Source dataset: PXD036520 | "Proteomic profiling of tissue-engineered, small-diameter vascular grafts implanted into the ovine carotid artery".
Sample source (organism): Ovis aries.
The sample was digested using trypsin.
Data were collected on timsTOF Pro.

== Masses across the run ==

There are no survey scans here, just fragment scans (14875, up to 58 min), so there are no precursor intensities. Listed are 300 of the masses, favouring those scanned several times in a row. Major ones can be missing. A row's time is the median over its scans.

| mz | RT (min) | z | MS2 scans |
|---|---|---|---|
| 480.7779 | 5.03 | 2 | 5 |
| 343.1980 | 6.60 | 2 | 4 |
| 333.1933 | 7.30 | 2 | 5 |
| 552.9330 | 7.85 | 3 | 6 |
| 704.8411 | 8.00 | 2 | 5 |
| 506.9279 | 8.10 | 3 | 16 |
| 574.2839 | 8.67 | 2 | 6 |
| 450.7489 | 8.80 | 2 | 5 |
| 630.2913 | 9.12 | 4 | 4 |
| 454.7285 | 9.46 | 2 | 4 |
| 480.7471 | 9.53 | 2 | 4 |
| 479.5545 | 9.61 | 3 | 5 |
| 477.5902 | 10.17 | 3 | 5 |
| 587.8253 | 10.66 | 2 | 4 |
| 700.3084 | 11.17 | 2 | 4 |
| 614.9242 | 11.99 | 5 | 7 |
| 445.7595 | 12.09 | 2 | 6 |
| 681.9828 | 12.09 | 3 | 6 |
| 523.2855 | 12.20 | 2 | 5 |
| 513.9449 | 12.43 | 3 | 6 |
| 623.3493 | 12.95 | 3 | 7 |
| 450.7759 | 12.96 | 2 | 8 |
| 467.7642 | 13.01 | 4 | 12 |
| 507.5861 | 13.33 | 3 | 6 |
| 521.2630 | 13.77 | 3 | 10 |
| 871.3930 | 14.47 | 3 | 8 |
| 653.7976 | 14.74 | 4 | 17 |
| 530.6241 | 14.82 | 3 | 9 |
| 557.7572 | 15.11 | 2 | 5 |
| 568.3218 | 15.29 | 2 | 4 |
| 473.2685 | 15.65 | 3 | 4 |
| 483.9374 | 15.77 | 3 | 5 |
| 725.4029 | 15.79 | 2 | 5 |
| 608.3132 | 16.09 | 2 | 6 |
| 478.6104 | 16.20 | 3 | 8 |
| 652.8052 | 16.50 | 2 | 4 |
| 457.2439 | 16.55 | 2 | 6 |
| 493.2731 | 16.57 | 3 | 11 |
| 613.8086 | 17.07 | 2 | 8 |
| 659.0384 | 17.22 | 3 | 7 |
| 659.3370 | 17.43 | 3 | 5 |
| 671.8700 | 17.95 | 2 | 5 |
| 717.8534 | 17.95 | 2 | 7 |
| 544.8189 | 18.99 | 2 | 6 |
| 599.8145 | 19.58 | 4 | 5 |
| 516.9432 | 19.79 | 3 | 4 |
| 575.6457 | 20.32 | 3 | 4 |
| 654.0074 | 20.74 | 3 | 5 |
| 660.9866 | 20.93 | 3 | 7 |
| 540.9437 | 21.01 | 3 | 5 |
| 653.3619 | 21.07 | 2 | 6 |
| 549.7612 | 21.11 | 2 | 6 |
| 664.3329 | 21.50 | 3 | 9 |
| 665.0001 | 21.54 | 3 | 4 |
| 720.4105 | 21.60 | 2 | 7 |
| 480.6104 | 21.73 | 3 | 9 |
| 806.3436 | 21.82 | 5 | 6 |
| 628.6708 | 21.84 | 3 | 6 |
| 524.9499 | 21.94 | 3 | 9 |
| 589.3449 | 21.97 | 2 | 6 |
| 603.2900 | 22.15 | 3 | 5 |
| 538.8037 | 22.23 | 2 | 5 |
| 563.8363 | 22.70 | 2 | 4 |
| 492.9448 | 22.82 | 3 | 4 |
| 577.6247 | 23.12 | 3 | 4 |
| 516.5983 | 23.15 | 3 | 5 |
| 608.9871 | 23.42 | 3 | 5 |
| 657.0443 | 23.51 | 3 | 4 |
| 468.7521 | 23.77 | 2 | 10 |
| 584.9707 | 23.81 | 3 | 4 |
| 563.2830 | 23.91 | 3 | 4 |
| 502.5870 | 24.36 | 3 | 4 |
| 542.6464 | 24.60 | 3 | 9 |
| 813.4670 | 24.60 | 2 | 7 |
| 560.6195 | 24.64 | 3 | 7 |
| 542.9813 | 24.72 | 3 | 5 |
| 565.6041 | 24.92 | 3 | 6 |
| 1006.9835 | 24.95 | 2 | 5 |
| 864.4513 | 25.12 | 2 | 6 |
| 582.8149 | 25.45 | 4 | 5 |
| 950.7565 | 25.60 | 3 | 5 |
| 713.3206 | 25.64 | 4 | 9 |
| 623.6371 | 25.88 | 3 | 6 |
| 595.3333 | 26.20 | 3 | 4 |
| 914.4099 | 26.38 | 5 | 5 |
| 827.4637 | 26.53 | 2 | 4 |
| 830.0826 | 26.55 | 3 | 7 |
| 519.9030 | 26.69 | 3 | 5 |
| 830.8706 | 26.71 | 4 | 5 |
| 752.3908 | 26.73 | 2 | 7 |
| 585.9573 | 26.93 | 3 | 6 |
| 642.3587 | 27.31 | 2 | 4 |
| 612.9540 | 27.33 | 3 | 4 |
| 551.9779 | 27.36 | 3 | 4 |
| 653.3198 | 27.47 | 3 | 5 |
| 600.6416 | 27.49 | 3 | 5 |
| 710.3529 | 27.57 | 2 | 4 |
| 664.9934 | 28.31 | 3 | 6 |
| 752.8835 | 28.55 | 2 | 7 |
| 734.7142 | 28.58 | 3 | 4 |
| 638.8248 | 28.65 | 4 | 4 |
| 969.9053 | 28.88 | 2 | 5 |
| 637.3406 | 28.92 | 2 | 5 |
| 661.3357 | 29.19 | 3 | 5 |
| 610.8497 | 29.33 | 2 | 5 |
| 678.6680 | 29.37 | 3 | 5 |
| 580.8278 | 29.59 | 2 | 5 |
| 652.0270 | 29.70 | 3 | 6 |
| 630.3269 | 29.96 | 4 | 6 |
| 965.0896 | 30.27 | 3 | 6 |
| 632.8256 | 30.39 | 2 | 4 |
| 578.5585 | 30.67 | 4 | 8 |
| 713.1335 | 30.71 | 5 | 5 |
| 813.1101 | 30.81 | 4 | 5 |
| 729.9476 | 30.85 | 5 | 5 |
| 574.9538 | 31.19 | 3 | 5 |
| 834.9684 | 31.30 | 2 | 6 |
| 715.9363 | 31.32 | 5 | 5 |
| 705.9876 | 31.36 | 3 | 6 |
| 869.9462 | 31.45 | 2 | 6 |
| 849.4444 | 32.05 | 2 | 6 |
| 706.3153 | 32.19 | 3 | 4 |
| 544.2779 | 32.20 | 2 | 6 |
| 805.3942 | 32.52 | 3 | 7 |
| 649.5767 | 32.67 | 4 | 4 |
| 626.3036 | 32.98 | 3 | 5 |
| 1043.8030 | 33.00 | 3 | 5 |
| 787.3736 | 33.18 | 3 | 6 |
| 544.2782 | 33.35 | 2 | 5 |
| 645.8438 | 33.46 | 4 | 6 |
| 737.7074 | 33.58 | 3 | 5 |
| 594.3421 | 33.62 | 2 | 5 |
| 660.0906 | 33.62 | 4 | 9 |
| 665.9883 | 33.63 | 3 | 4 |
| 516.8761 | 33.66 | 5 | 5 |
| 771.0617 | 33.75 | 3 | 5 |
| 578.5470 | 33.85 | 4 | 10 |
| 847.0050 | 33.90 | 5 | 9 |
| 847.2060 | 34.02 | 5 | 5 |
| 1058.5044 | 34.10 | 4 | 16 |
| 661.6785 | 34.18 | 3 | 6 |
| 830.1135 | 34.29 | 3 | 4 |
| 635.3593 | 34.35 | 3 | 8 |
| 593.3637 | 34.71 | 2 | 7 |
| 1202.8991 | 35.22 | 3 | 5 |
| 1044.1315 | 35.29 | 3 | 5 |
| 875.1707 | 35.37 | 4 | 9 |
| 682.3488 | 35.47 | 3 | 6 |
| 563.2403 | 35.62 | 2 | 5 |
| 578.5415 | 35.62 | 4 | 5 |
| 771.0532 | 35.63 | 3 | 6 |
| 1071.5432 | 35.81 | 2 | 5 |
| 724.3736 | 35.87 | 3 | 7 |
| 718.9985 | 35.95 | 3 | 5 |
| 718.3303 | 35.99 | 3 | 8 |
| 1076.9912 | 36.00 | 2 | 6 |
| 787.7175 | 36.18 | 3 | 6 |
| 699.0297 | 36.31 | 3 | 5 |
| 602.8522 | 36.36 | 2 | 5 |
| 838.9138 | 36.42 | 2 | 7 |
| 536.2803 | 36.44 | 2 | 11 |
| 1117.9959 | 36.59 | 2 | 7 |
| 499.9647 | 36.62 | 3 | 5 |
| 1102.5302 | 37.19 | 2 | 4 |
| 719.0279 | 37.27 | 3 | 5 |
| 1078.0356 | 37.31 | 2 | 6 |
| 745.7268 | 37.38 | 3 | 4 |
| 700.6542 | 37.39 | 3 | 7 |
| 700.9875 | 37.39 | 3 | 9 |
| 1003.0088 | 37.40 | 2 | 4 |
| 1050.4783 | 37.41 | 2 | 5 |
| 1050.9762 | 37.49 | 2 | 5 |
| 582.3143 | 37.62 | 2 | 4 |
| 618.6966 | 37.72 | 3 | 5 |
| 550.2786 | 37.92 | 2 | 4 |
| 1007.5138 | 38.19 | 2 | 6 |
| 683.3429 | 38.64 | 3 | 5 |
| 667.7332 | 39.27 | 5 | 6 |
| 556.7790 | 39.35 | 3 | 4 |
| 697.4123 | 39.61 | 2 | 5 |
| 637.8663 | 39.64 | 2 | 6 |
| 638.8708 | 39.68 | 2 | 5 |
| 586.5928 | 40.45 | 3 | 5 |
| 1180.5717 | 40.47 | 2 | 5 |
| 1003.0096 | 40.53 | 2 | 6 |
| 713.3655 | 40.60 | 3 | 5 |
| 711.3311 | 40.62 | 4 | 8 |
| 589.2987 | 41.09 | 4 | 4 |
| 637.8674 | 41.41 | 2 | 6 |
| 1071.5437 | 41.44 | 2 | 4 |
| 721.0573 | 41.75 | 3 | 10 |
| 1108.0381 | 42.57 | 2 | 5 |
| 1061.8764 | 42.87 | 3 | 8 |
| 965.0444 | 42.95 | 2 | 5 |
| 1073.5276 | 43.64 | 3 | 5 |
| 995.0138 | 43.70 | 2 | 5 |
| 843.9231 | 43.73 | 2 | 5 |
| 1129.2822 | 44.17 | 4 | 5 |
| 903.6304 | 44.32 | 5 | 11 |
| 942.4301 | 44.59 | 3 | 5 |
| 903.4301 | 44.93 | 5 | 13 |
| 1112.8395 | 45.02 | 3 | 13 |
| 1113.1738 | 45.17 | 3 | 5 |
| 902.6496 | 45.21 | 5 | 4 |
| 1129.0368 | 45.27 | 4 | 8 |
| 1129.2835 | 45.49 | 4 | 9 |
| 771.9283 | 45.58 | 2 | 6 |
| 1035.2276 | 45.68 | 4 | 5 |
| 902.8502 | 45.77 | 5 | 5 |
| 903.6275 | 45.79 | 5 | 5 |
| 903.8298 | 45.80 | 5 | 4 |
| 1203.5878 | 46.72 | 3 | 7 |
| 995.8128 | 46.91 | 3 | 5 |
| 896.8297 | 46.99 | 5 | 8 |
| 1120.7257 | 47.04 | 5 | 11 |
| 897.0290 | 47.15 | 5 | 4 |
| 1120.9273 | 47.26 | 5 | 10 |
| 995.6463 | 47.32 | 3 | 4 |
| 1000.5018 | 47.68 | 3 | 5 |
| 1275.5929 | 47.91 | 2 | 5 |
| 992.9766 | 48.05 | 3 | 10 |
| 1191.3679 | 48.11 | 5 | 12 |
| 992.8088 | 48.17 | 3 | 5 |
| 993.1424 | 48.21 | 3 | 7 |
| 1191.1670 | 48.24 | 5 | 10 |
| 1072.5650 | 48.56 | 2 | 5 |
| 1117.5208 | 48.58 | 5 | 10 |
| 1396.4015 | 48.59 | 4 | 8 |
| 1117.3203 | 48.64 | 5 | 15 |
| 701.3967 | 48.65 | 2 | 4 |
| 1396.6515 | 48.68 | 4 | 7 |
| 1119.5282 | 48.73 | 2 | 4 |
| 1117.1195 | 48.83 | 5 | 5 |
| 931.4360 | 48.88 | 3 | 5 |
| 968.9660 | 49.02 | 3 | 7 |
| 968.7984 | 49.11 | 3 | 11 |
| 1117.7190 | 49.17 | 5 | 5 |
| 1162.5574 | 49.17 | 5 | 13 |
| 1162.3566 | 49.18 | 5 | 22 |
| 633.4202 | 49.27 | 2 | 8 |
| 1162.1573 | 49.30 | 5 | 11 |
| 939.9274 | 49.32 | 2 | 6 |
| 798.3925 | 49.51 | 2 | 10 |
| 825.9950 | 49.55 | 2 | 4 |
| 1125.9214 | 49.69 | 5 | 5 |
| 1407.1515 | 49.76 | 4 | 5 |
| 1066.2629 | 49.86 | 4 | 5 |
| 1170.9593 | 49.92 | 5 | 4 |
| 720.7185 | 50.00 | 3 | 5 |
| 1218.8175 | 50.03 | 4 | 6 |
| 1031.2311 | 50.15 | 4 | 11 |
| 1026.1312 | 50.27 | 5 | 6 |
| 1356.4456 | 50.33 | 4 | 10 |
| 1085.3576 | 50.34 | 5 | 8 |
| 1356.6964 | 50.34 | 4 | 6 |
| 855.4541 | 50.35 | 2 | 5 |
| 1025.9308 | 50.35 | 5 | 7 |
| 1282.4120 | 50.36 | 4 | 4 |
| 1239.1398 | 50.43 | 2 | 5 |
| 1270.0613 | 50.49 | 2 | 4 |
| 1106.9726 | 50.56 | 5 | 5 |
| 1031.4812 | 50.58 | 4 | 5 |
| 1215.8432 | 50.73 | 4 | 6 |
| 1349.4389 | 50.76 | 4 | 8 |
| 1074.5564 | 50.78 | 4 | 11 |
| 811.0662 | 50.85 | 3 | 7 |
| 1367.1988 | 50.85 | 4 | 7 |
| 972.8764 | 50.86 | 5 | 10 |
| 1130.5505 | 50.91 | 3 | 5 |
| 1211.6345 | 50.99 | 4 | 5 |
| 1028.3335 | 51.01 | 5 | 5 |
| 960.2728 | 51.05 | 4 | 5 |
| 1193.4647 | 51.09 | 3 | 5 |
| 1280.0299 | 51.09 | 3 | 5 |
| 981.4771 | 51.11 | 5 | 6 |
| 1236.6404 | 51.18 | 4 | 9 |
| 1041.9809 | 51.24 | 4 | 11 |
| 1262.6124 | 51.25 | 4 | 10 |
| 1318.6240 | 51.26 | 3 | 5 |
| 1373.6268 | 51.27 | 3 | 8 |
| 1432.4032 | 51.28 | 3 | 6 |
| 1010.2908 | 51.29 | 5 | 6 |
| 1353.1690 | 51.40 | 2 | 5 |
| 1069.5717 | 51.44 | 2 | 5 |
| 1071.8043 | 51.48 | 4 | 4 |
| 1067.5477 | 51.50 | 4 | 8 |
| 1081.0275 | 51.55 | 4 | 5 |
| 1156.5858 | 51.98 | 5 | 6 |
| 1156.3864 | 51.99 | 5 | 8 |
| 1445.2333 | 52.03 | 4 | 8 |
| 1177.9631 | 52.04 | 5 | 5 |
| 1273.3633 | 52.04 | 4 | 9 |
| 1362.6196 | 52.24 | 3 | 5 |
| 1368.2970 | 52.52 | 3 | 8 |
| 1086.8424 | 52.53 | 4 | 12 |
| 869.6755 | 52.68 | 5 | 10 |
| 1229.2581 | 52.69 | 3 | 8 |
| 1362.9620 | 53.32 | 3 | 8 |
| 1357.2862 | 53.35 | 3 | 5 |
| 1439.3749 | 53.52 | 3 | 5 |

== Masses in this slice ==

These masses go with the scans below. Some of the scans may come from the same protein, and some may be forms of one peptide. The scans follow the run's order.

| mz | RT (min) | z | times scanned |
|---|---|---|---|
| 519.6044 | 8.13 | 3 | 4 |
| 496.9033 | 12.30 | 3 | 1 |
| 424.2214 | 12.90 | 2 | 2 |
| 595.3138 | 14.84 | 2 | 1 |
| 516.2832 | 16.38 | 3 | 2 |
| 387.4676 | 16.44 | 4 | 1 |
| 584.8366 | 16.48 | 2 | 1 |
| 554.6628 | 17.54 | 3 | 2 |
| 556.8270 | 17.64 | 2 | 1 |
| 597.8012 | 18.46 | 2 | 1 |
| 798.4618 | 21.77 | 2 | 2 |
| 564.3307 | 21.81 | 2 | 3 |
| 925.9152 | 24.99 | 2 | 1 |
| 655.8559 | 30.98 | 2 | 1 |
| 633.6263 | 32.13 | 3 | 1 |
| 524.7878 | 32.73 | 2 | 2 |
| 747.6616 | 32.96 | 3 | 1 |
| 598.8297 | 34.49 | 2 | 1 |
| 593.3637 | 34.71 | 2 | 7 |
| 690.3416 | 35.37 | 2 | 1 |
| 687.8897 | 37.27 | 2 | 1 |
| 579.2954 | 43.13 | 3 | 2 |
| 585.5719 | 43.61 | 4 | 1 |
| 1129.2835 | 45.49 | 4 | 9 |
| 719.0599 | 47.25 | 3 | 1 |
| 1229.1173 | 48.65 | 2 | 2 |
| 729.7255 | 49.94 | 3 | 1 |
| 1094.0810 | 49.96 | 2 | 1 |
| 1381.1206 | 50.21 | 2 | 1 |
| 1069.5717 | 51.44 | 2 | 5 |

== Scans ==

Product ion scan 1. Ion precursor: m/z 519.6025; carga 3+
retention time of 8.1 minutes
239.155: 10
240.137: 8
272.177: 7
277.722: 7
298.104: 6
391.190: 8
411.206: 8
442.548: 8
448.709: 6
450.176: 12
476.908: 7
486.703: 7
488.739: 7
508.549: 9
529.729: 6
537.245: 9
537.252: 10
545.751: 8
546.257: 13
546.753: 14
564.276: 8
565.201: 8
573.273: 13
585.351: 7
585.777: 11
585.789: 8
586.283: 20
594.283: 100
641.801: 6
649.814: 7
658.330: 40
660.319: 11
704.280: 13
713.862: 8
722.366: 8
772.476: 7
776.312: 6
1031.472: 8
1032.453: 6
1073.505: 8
Explained peaks: {"450.176": "y3", "565.201": "y4", "488.739": "y8 2+", "545.751": "y9 2+", "594.283": "y10 2+", "658.330": "y11 2+", "722.366": "y12 2+", "704.280": "y5-NH3", "537.245": "y9-NH3 2+", "585.777": "y10-NH3 2+", "649.814": "y11-NH3 2+"}
Peptide candidates:
1) LQKPNAAIRDC[Carbamidomethyl]DR | 0.99

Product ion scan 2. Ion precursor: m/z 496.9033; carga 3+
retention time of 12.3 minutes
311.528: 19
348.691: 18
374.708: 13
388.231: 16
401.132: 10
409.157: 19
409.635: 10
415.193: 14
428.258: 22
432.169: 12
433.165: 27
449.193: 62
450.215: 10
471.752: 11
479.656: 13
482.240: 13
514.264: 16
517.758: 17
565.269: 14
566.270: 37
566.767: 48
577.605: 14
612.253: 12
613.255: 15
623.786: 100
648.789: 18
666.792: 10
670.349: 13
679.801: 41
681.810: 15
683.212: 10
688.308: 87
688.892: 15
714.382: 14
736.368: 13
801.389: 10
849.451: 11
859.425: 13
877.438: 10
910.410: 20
Explained peaks: {"449.193": "y3", "612.253": "y4", "566.270": "y8 2+", "623.786": "y9 2+", "688.308": "y10 2+", "514.264": "b4", "714.382": "b6", "877.438": "b7", "432.169": "y3-NH3", "679.801": "y10-NH3 2+", "348.691": "b6-H2O 2+", "859.425": "b7-H2O", "648.789": "b10-H2O 2+", "849.451": "a7", "566.767": "y8 2+ M+1"}
Peptide candidates:
1) LEDRVTYYC[Carbamidomethyl]NR | 0.99

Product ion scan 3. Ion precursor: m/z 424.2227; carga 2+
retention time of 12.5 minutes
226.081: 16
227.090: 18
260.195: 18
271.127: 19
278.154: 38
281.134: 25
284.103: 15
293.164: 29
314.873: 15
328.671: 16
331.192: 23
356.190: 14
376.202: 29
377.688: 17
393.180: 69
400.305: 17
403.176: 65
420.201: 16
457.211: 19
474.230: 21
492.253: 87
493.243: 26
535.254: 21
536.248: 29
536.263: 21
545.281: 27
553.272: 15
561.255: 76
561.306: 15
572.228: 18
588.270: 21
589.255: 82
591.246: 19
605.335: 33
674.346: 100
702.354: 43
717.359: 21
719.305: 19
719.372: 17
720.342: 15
Explained peaks: {"278.154": "y2", "393.180": "y3", "492.253": "y4", "605.335": "y5", "356.190": "b3", "474.230": "y4-H2O", "226.081": "b2-NH3", "553.272": "b5-NH3"}
Peptide candidates:
1) NQLVDMK | 0.95

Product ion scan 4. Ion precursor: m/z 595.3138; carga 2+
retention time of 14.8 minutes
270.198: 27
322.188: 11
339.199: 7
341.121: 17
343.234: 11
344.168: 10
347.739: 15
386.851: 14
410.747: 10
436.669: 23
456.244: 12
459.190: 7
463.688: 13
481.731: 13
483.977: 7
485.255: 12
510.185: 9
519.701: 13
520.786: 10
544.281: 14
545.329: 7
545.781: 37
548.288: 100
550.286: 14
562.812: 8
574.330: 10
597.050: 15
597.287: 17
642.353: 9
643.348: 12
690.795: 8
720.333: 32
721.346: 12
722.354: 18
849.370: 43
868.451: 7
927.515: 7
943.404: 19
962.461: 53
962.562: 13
Explained peaks: {"322.188": "y2", "548.288": "y4", "720.333": "y6", "849.370": "y7", "962.461": "y8", "481.731": "y8 2+", "545.781": "y9 2+", "642.353": "b6", "868.451": "b8"}
Peptide candidates:
1) VKIEGDPEFR | 0.99

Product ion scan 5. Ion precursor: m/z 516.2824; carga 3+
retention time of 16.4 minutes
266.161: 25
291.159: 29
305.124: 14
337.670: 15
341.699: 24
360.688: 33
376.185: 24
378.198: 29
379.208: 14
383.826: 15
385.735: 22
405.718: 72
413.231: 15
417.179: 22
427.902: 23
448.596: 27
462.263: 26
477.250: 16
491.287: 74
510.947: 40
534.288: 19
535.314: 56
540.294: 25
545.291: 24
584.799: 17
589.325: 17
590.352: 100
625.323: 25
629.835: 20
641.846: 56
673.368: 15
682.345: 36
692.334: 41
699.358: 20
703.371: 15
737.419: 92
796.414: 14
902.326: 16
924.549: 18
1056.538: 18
Explained peaks: {"378.198": "y4", "491.287": "y5", "590.352": "y6", "737.419": "y7", "535.314": "y10 2+", "427.902": "y12 3+", "266.161": "b2", "405.718": "b7 2+", "417.179": "PDFG internal"}
Peptide candidates:
1) HKPDFGKFVLSSGK | 0.90

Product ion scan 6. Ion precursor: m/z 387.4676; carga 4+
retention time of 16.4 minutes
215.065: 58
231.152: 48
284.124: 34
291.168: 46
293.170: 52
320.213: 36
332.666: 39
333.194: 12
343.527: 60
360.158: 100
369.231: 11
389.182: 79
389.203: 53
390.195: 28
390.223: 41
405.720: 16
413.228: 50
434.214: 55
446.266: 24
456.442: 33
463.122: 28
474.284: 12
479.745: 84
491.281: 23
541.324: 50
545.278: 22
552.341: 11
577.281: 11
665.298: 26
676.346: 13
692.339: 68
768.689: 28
Explained peaks: {"291.168": "y3", "491.281": "y5", "405.720": "b7 2+", "665.298": "b6-NH3", "332.666": "b6-H2O 2+"}
Peptide candidates:
1) HKPDFGKFVLSSGK | 0.60
2) other | 0.40

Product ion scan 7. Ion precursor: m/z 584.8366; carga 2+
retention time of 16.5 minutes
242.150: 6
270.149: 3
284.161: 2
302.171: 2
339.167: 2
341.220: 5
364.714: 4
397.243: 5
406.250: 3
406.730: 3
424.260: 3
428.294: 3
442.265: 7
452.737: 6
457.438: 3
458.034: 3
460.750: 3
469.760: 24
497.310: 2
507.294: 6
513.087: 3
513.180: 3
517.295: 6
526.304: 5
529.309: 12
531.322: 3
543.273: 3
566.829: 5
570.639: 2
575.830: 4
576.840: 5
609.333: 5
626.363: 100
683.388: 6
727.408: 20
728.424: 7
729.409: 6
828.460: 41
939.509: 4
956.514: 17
Explained peaks: {"529.309": "y5", "626.363": "y6", "727.408": "y7", "828.460": "y8", "956.514": "y9", "341.220": "b3", "442.265": "b4", "609.333": "y6-NH3", "469.760": "y9-H2O 2+", "526.304": "y10-H2O 2+", "424.260": "b4-H2O", "575.830": "prec-H2O 2+", "242.150": "LQ internal", "339.167": "PGSP internal"}
Peptide candidates:
1) VLQTTPGSPIR | 0.99

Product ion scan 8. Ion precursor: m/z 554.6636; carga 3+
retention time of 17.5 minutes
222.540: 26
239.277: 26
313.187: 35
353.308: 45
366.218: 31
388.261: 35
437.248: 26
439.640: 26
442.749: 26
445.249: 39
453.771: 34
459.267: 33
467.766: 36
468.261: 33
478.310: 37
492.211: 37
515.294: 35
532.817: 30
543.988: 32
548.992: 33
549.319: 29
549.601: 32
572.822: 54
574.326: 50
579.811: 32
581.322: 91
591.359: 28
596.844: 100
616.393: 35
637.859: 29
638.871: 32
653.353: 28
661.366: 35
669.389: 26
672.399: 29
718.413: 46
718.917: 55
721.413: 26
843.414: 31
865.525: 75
Explained peaks: {"388.261": "y3", "865.525": "y7", "532.817": "y9 2+", "596.844": "y10 2+", "661.366": "y11 2+", "669.389": "b6", "467.766": "b8 2+", "581.322": "b10 2+", "637.859": "b11 2+", "515.294": "b9-H2O 2+", "548.992": "prec-NH3 3+"}
Peptide candidates:
1) KVIEQAQHINLLQK | 0.99

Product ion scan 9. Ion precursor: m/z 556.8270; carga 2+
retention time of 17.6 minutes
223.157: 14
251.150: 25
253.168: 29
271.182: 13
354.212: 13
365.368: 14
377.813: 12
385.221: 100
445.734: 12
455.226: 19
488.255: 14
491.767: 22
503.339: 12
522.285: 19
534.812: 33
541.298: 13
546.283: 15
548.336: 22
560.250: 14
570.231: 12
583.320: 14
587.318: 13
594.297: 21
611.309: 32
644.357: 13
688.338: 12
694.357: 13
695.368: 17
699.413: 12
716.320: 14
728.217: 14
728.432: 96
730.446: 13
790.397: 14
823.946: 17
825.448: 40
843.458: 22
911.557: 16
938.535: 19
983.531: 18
Explained peaks: {"728.432": "y6", "843.458": "y7", "385.221": "b3", "825.448": "b7", "938.535": "b8", "491.767": "y8-NH3 2+", "253.168": "b2-NH3", "694.357": "b6-H2O"}
Peptide candidates:
1) LRDPETLIR | 0.99

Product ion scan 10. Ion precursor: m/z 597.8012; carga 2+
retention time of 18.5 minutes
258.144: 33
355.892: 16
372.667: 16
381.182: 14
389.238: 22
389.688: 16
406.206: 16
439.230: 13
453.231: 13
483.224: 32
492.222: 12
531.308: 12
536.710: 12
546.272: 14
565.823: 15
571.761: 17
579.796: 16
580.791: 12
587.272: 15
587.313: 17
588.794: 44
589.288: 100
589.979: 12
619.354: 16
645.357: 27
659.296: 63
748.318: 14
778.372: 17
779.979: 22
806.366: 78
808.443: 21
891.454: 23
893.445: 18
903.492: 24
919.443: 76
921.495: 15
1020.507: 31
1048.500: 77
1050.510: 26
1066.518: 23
Explained peaks: {"389.238": "y3", "659.296": "b5", "806.366": "b6", "919.443": "b7", "1048.500": "b8", "258.144": "y2-H2O", "903.492": "y7-NH3", "778.372": "a6", "891.454": "a7", "588.794": "prec-H2O 2+", "589.288": "prec-NH3 2+"}
Peptide candidates:
1) NC[Carbamidomethyl]LRDFIEK | 0.95

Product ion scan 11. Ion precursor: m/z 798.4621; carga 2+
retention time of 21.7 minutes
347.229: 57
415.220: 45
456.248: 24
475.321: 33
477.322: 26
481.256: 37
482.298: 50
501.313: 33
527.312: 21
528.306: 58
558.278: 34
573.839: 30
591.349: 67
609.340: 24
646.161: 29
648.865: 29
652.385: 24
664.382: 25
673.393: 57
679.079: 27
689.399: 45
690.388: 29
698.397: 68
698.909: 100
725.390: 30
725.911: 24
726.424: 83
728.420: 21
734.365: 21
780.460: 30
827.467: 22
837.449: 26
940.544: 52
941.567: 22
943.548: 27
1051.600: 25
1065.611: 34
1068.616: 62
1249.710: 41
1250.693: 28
Explained peaks: {"347.229": "y3", "475.321": "y4", "726.424": "y6", "827.467": "y7", "940.544": "y8", "1068.616": "y9", "591.349": "y10 2+", "648.865": "y11 2+", "698.397": "y12 2+", "415.220": "b4", "528.306": "b5", "1249.710": "b11", "1051.600": "y9-NH3", "689.399": "y12-H2O 2+", "456.248": "VDLQ internal"}
Peptide candidates:
1) SLVDLQLTHNKISK | 0.99

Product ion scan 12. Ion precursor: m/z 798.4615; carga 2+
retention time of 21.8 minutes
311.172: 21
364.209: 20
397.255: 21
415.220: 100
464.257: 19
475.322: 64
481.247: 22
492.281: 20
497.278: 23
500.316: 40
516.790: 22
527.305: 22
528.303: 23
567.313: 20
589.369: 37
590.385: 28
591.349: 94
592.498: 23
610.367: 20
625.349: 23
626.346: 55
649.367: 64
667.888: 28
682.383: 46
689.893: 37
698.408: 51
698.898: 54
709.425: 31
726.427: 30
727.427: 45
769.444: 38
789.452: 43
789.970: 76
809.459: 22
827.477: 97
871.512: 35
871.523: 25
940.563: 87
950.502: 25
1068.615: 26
Same precursor as scan 11 and at about the same time. Shared peaks include that scan's b5, y4, y6, y7, y8, y9, y10 2+ and y12 2+.
Explained peaks: {"475.322": "y4", "589.369": "y5", "726.427": "y6", "827.477": "y7", "940.563": "y8", "1068.615": "y9", "591.349": "y10 2+", "698.408": "y12 2+", "415.220": "b4", "528.303": "b5", "769.444": "b7", "625.349": "b11 2+", "809.459": "y7-H2O", "689.893": "y12-NH3 2+", "789.452": "prec-H2O 2+"}
Peptide candidates:
1) SLVDLQLTHNKISK | 0.99

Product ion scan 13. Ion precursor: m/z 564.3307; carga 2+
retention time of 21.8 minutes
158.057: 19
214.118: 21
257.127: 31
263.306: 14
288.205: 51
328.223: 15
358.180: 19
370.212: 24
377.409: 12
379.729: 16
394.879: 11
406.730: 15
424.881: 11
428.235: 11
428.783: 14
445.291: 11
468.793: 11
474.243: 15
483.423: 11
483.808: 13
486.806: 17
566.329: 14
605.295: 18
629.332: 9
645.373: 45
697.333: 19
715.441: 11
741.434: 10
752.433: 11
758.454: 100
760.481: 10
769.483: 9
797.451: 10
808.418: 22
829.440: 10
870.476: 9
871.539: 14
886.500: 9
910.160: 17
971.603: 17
Explained peaks: {"288.205": "y2", "645.373": "y5", "758.454": "y6", "379.729": "y6 2+", "871.539": "y7", "158.057": "b1", "257.127": "b2", "370.212": "b3", "741.434": "y6-NH3"}
Peptide candidates:
1) [Carbamyl]-NVLINKDIR | 0.85
2) other | 0.15

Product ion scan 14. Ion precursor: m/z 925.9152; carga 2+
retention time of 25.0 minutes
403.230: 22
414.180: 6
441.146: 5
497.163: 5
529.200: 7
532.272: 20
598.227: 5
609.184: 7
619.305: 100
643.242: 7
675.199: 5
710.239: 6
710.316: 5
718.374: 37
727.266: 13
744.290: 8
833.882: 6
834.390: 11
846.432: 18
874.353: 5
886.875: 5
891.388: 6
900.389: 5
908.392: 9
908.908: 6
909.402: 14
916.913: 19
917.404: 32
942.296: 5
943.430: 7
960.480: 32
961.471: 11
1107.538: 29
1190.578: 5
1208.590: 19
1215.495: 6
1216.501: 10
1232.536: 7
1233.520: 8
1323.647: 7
Explained peaks: {"403.230": "y3", "532.272": "y4", "619.305": "y5", "718.374": "y6", "846.432": "y7", "960.480": "y8", "1107.538": "y9", "1208.590": "y10", "529.200": "b5", "643.242": "b6", "744.290": "b7", "1232.536": "b11", "1190.578": "y10-H2O", "727.266": "b7-NH3", "1215.495": "b11-NH3", "916.913": "prec-H2O 2+", "917.404": "prec-NH3 2+"}
Peptide candidates:
1) ANNNDNTFNQVSEDLR | 0.99

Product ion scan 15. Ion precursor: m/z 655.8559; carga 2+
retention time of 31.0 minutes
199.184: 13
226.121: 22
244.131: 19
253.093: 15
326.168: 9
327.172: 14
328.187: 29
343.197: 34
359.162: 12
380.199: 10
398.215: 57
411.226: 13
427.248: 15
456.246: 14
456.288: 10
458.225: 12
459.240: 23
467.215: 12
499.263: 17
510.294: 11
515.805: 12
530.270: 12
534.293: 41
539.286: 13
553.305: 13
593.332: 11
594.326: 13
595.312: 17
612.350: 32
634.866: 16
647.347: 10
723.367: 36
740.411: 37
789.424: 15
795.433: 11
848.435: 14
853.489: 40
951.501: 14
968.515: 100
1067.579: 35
Explained peaks: {"398.215": "y3", "499.263": "y4", "612.350": "y5", "740.411": "y6", "853.489": "y7", "427.248": "y7 2+", "968.515": "y8", "1067.579": "y9", "534.293": "y9 2+", "244.131": "b2", "343.197": "b3", "458.225": "b4", "595.312": "y5-NH3", "951.501": "y8-NH3", "226.121": "b2-H2O", "553.305": "b5-H2O", "795.433": "b7-NH3", "647.347": "prec-NH3 2+", "328.187": "LVD internal", "456.246": "VDLQ internal"}
Peptide candidates:
1) [Carbamyl]-SLVDLQLTHNK | 0.80
2) other | 0.20

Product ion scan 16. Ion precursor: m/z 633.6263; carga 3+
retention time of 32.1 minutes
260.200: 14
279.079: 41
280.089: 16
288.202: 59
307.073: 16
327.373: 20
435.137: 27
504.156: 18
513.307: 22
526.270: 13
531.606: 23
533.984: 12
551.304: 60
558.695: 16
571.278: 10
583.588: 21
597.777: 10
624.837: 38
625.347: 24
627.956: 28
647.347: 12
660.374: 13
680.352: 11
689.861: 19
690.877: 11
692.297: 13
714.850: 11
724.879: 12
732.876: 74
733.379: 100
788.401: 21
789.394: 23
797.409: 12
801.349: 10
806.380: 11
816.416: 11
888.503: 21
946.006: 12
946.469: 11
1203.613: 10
Explained peaks: {"288.202": "y2", "660.374": "y5", "551.304": "y9 2+", "624.837": "y10 2+", "732.876": "y12 2+", "531.606": "y13 3+", "307.073": "b2", "435.137": "b3", "513.307": "y4-H2O", "680.352": "y11-H2O 2+", "788.401": "y13-NH3 2+", "504.156": "b4-H2O", "279.079": "a2", "627.956": "prec-NH3 3+", "733.379": "y12 2+ M+1"}
Peptide candidates:
1) C[Pyro-carbamidomethyl]YQSEFGRDLEKDIR | 0.40
2) other | 0.60

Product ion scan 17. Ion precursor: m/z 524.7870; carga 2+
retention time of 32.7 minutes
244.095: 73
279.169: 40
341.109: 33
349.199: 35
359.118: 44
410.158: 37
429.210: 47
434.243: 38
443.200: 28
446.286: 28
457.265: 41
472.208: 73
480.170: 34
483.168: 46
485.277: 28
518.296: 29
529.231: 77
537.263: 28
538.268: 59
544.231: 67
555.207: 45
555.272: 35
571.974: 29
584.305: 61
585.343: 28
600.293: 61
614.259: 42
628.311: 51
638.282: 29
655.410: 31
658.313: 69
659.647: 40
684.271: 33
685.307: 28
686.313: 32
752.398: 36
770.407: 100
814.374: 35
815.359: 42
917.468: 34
Explained peaks: {"279.169": "y2", "485.277": "b4", "600.293": "b5", "770.407": "b7", "917.468": "b8", "752.398": "b7-H2O"}
Peptide candidates:
1) LKNEDLGFL | 0.98

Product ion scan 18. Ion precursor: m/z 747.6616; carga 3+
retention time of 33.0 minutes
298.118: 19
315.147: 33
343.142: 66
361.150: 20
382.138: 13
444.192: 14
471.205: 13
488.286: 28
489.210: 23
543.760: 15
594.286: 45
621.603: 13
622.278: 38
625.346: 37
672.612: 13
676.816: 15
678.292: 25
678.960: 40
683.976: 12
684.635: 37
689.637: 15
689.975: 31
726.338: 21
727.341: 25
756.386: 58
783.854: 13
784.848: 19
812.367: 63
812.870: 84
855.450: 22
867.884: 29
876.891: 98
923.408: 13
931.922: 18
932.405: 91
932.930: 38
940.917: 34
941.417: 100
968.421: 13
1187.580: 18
Explained peaks: {"488.286": "y4", "625.346": "y5", "756.386": "y6", "855.450": "y7", "543.760": "y9 2+", "1187.580": "y10", "594.286": "y10 2+", "726.338": "y12 2+", "783.854": "y13 2+", "812.367": "y14 2+", "876.891": "y15 2+", "940.917": "y16 2+", "689.637": "y17 3+", "361.150": "b3", "489.210": "b4", "867.884": "y15-H2O 2+", "931.922": "y16-H2O 2+", "932.405": "y16-NH3 2+", "343.142": "b3-H2O", "471.205": "b4-H2O", "315.147": "WQ internal", "689.975": "y17 3+ M+1", "812.870": "y14 2+ M+1"}
Peptide candidates:
1) SSWQEGDTYTC[Carbamidomethyl]AVMHEALR | 0.99

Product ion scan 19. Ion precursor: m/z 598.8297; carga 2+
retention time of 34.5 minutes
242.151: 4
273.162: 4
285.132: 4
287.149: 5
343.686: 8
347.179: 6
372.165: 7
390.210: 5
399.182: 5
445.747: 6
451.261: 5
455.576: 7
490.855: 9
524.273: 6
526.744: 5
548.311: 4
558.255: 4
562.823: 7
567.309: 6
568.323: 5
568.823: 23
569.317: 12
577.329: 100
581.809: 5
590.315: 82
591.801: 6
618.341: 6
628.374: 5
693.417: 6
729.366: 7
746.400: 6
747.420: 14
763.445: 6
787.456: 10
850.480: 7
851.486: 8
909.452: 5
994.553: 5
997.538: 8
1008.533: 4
Explained peaks: {"451.261": "y3", "763.445": "y6", "850.480": "y7", "997.538": "y8", "347.179": "b2", "618.341": "b5", "746.400": "b6", "909.452": "b7", "729.366": "b6-NH3", "590.315": "prec-NH3 2+"}
Peptide candidates:
1) [Carbamyl]-RFSALQYLR | 0.75
2) other | 0.25

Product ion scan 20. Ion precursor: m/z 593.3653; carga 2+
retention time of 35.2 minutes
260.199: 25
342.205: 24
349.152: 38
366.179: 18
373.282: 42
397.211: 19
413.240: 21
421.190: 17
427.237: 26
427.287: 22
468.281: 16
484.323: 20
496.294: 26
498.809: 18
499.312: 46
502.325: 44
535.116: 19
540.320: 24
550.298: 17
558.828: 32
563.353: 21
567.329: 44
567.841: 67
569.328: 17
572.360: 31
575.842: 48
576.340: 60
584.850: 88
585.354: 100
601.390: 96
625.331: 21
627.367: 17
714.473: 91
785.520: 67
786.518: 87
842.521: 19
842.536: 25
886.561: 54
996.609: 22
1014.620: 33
Explained peaks: {"260.199": "y2", "373.282": "y3", "502.325": "y4", "601.390": "y5", "714.473": "y6", "585.354": "b5", "567.329": "b5-H2O", "584.850": "prec-NH3 2+", "342.205": "LVQ[Deamidated] internal"}
Peptide candidates:
1) LNMILVQ[Deamidated]ILK | 0.98

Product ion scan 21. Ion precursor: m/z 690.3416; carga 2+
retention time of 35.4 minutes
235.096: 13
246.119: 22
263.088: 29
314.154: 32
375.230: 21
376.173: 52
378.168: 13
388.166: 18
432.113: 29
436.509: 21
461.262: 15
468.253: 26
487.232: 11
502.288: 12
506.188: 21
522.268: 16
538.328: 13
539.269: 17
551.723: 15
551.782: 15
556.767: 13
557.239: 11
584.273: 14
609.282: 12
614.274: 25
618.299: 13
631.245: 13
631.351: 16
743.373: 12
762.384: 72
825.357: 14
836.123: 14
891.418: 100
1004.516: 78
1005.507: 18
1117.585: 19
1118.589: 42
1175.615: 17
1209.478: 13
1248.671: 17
Explained peaks: {"375.230": "y3", "762.384": "y6", "891.418": "y7", "1004.516": "y8", "1117.585": "y9", "263.088": "b2", "376.173": "b3", "618.299": "b5", "235.096": "a2", "388.166": "NC[Carbamidomethyl]L internal", "487.232": "NC[Carbamidomethyl]LV internal"}
Peptide candidates:
1) MMLLENC[Carbamidomethyl]LVEK | 0.99

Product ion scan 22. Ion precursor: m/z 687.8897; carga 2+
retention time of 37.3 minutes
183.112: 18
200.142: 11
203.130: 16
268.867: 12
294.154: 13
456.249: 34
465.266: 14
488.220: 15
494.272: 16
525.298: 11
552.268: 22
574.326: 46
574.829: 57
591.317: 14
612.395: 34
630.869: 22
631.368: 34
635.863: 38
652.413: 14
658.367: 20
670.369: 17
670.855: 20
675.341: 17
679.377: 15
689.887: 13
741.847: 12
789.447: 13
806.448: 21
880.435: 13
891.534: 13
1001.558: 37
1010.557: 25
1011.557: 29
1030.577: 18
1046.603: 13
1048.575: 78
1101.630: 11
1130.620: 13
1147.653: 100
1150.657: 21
Explained peaks: {"806.448": "y7", "1048.575": "y9", "1147.653": "y10", "574.326": "y10 2+", "630.869": "y11 2+", "456.249": "b4", "1010.557": "b9", "1030.577": "y9-H2O", "1130.620": "y10-NH3", "200.142": "a2", "679.377": "prec-NH3 2+", "574.829": "y10 2+ M+1", "631.368": "y11 2+ M+1", "1011.557": "b9 M+1"}
Peptide candidates:
1) NIVEILRGDFAK | 0.99

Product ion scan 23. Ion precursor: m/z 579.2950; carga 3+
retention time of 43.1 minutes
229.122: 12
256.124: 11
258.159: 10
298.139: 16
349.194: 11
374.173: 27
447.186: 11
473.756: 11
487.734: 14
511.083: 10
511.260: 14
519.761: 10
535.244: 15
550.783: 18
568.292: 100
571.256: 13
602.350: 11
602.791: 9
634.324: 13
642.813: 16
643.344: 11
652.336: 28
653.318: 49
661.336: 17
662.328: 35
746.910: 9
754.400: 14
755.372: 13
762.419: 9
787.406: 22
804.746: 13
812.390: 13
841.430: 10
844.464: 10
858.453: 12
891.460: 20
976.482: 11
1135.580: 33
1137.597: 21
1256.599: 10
Explained peaks: {"349.194": "y3", "535.244": "y5", "634.324": "y6", "762.419": "y7", "891.460": "y8", "519.761": "y9 2+", "1135.580": "y10", "568.292": "y10 2+", "661.336": "y11 2+", "229.122": "b2", "447.186": "y4-NH3", "511.260": "y9-NH3 2+", "652.336": "y11-H2O 2+", "298.139": "b3-H2O", "374.173": "PFE internal"}
Peptide candidates:
1) IDSVWPFEKVADAMK | 0.99

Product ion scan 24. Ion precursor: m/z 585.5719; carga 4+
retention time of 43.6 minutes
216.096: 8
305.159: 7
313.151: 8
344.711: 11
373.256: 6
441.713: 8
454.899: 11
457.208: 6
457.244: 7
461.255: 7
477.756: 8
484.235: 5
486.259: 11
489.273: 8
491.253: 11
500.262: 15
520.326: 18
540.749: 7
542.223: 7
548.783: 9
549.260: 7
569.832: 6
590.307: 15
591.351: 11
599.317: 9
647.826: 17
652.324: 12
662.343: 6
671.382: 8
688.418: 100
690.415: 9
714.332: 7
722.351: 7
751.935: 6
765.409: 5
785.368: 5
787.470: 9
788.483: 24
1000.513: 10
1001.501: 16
Explained peaks: {"520.326": "y4", "591.351": "y5", "688.418": "y6", "344.711": "y6 2+", "787.470": "y7", "652.324": "b5", "765.409": "b6", "500.262": "b8 2+", "548.783": "b9 2+", "599.317": "b10 2+", "305.159": "y2-NH3", "671.382": "y6-NH3", "491.253": "b8-H2O 2+", "590.307": "b10-H2O 2+", "647.826": "b11-NH3 2+", "313.151": "PTN internal", "457.244": "TNIQ internal"}
Peptide candidates:
1) ITHYHLSFPTNIQVPAVVFR | 0.90

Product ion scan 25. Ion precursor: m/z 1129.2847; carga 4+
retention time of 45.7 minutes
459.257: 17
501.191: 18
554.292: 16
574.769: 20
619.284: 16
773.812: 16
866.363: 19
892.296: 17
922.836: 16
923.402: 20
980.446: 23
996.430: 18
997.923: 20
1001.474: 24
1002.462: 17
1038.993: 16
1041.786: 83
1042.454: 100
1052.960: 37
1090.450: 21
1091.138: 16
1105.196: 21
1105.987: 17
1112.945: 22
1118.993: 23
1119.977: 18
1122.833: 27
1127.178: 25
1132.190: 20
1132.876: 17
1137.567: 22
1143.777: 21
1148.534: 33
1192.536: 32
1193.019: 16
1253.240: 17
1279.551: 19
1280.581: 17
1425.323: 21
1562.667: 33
Explained peaks: no assignments
Peptide candidates: none found

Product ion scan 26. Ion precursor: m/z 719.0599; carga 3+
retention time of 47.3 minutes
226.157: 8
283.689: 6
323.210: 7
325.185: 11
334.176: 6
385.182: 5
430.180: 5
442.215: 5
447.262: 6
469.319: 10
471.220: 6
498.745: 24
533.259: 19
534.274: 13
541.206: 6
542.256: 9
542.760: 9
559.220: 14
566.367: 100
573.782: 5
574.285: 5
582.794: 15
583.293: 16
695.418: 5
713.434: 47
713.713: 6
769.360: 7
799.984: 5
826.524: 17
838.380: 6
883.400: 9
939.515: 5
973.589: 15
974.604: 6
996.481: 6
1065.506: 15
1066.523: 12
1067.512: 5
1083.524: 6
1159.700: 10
Explained peaks: {"469.319": "y4", "566.367": "y5", "283.689": "y5 2+", "713.434": "y6", "826.524": "y7", "973.589": "y8", "1159.700": "y10", "430.180": "b4", "559.220": "b5", "769.360": "b7", "883.400": "b9", "996.481": "b10", "1083.524": "b11", "226.157": "y2-H2O", "541.206": "b5-H2O", "1065.506": "b11-H2O", "323.210": "PPK internal", "334.176": "SVF internal", "447.262": "LSVF internal"}
Peptide candidates:
1) C[Carbamidomethyl]PATEPLGGLSVFIFPPKPK | 0.98

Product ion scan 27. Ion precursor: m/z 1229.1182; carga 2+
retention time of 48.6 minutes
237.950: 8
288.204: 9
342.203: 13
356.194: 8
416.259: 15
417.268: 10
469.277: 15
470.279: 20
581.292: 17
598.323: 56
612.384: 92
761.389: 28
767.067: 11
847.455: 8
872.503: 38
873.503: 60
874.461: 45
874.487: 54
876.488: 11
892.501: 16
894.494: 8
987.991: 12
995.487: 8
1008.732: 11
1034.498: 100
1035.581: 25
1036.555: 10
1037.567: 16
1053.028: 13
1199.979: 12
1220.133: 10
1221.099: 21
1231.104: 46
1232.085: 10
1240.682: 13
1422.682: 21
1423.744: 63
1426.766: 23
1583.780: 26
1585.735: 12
Explained peaks: {"288.204": "y2", "416.259": "y3", "612.384": "y5", "872.503": "y7", "1035.581": "y8", "1423.744": "y12", "1583.780": "y13", "356.194": "b4", "469.277": "b5", "598.323": "b6", "761.389": "b7", "874.461": "b8", "1034.498": "b9", "1422.682": "b13", "1585.735": "b14", "581.292": "b6-NH3", "1220.133": "prec-H2O 2+", "342.203": "VLE internal"}
Peptide candidates:
1) AGQVLEYLC[Carbamidomethyl]PSGFYPYPVQIR | 0.99

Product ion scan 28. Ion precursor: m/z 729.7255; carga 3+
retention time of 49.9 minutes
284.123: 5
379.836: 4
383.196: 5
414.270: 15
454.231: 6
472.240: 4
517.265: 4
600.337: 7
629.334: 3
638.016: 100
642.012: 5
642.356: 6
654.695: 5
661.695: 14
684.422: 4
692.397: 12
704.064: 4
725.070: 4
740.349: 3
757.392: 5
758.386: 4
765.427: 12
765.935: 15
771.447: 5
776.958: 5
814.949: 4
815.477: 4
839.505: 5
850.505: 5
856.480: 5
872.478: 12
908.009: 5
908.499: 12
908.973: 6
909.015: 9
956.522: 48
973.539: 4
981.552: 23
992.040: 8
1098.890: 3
Explained peaks: {"414.270": "y4", "600.337": "y6", "856.480": "y8", "642.356": "y11 2+", "765.427": "y13 2+", "814.949": "y14 2+", "872.478": "y15 2+", "908.009": "y16 2+", "956.522": "y17 2+", "638.016": "y17 3+", "992.040": "y18 2+", "661.695": "y18 3+", "284.123": "PAD internal", "383.196": "PADV internal", "629.334": "PADVFV internal", "765.935": "y13 2+ M+1"}
Peptide candidates:
1) GFAPADVFVQWLQKGEPVAK | 0.99

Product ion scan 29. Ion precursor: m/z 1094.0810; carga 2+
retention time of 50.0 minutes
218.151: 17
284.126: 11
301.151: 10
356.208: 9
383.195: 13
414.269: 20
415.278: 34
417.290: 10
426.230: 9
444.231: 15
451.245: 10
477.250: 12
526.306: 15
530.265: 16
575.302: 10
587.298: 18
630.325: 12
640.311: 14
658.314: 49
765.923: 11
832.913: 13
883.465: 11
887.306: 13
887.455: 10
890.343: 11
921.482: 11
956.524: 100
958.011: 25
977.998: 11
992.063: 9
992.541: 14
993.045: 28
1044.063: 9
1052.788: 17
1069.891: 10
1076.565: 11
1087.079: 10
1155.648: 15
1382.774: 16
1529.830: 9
Explained peaks: {"218.151": "y2", "414.269": "y4", "1155.648": "y10", "1382.774": "y12", "1529.830": "y13", "956.524": "y17 2+", "444.231": "b5", "658.314": "b7", "887.455": "b16 2+", "640.311": "b7-H2O", "630.325": "a7"}
Peptide candidates:
1) GFAPADVFVQWLQKGEPVAK | 0.90

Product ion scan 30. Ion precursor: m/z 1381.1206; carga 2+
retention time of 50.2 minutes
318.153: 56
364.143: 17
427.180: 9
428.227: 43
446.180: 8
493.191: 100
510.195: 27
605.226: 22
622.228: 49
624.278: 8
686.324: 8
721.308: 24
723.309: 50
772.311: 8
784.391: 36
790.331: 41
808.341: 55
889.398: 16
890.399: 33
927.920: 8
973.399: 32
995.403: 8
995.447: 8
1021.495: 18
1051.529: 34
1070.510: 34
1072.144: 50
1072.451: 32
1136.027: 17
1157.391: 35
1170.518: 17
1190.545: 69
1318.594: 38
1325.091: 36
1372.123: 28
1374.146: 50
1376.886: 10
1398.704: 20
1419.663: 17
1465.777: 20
Explained peaks: {"428.227": "y4", "784.391": "y7", "927.920": "y16 2+", "1070.510": "y19 2+", "364.143": "b3", "493.191": "b4", "622.228": "b5", "721.308": "b6", "808.341": "b7", "1190.545": "y21-H2O 2+", "790.331": "b7-H2O", "889.398": "b8-H2O", "1372.123": "prec-H2O 2+"}
Peptide candidates:
1) [Acetyl]-ASYEEVSVSGYEEFMQVVEQHSGK | 0.90

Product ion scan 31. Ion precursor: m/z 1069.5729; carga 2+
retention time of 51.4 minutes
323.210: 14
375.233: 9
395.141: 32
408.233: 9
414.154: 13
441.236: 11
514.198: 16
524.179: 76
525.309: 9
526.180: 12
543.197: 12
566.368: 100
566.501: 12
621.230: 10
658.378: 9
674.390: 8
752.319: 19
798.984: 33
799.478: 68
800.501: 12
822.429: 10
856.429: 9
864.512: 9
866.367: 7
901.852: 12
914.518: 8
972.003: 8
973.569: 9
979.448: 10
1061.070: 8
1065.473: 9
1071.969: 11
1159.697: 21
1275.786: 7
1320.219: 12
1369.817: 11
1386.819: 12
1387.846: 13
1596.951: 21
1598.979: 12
Explained peaks: {"566.368": "y5", "973.569": "y8", "1159.697": "y10", "1386.819": "y13", "1596.951": "y15", "798.984": "y15 2+", "752.319": "b7", "866.367": "b9", "979.448": "b10", "395.141": "b4-H2O", "524.179": "b5-H2O", "621.230": "b6-H2O", "1061.070": "prec-NH3 2+", "323.210": "PPK internal", "441.236": "TEPL internal"}
Peptide candidates:
1) C[Pyro-carbamidomethyl]PATEPLGGLSVFIFPPKPK | 0.35
2) other | 0.65

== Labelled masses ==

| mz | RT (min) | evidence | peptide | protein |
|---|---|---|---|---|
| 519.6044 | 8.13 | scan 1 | LQKPNAAIRDC[Carbamidomethyl]DR | Uncharacterized protein (A0A6P7E0H4) |
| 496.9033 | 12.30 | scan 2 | LEDRVTYYC[Carbamidomethyl]NR | Complement C2 (A0A835ZVB8) |
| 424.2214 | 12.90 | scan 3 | NQLVDMK | Fibrinogen alpha chain (A0A835ZZ97) |
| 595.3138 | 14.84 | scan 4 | VKIEGDPEFR | POSTN |
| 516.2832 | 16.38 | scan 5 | HKPDFGKFVLSSGK | Calreticulin (A0A6P7E595) |
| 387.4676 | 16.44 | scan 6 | HKPDFGKFVLSSGK (uncertain) | Calreticulin (A0A6P7E595), if the peptide is right |
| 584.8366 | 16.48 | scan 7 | VLQTTPGSPIR | Ig mu chain C region (A0A835ZX73) |
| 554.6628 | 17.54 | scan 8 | KVIEQAQHINLLQK | Fibrinogen alpha chain (A0A835ZZ97) |
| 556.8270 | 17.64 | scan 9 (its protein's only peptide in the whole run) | LRDPETLIR | S100A9 (rests on one peptide) |
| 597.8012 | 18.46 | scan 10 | NC[Carbamidomethyl]LRDFIEK | Complement C2 (A0A835ZVB8) |
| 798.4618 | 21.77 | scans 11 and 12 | SLVDLQLTHNKISK | LUM |
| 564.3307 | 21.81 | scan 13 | [Carbamyl]-NVLINKDIR | Calreticulin (A0A6P7E595) |
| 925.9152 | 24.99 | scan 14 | ANNNDNTFNQVSEDLR | Fibrinogen alpha chain (A0A835ZZ97) |
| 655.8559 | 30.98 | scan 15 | [Carbamyl]-SLVDLQLTHNK (uncertain) | LUM, if the peptide is right |
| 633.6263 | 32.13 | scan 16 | C[Pyro-carbamidomethyl]YQSEFGRDLEKDIR (only a guess) | ANXA7, if the peptide is right |
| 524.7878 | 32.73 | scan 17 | LKNEDLGFL | Complement C2 (A0A835ZVB8) |
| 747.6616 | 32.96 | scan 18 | SSWQEGDTYTC[Carbamidomethyl]AVMHEALR | Ig mu chain C region (A0A835ZX73) |
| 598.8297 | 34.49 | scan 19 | [Carbamyl]-RFSALQYLR (uncertain) | LUM, if the peptide is right |
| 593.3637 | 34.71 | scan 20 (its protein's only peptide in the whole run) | LNMILVQ[Deamidated]ILK | Exportin-1 (A0A836D793) (rests on one peptide) |
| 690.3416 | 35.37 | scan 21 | MMLLENC[Carbamidomethyl]LVEK | Uncharacterized protein (A0A6P3ECZ5) |
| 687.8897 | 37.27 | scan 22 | NIVEILRGDFAK | Fibrinogen alpha chain (A0A835ZZ97) |
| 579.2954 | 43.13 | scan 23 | IDSVWPFEKVADAMK | Synaptic vesicle membrane protein VAT-1 homolog (A0A6P7EIR5) |
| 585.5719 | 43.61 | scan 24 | ITHYHLSFPTNIQVPAVVFR | FBLN1 |
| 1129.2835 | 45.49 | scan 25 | no label | - |
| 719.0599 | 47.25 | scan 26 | C[Carbamidomethyl]PATEPLGGLSVFIFPPKPK | Ig mu chain C region (A0A835ZX73) |
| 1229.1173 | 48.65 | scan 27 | AGQVLEYLC[Carbamidomethyl]PSGFYPYPVQIR | Complement C2 (A0A835ZVB8) |
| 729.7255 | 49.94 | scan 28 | GFAPADVFVQWLQKGEPVAK | Ig mu chain C region (A0A835ZX73) |
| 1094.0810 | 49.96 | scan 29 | GFAPADVFVQWLQKGEPVAK | Ig mu chain C region (A0A835ZX73) |
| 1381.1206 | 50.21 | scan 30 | [Acetyl]-ASYEEVSVSGYEEFMQVVEQHSGK | TXNDC17 |
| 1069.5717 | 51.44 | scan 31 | C[Pyro-carbamidomethyl]PATEPLGGLSVFIFPPKPK (only a guess) | Ig mu chain C region (A0A835ZX73), if the peptide is right |

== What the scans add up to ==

- Scans 2, 10, 17 and 27: 4 peptides of Complement C2 (JEQ12_010483, A0A835ZVB8). These scans cover residues 639-659, 768-778, 876-884 and 1338-1346 of its 1346 residues.
- Scans 3, 8, 14 and 22: 4 peptides of Fibrinogen alpha chain (JEQ12_007053, A0A835ZZ97). These scans cover residues 137-164, 173-186 and 190-196 of its 655 residues.
- Scans 5 and 13: 2 peptides of Calreticulin (JEQ12_016251, A0A6P7E595). These scans cover residues 42-55 and 154-162 of its 417 residues. Scan 6 may belong here too.
- Scans 7, 18, 26, 28 and 29: 4 peptides of Ig mu chain C region (JEQ12_008126, A0A835ZX73). These scans cover residues 419-438, 1075-1085, 1106-1125 and 1294-1312 of its 1396 residues. Scan 31 may belong here too.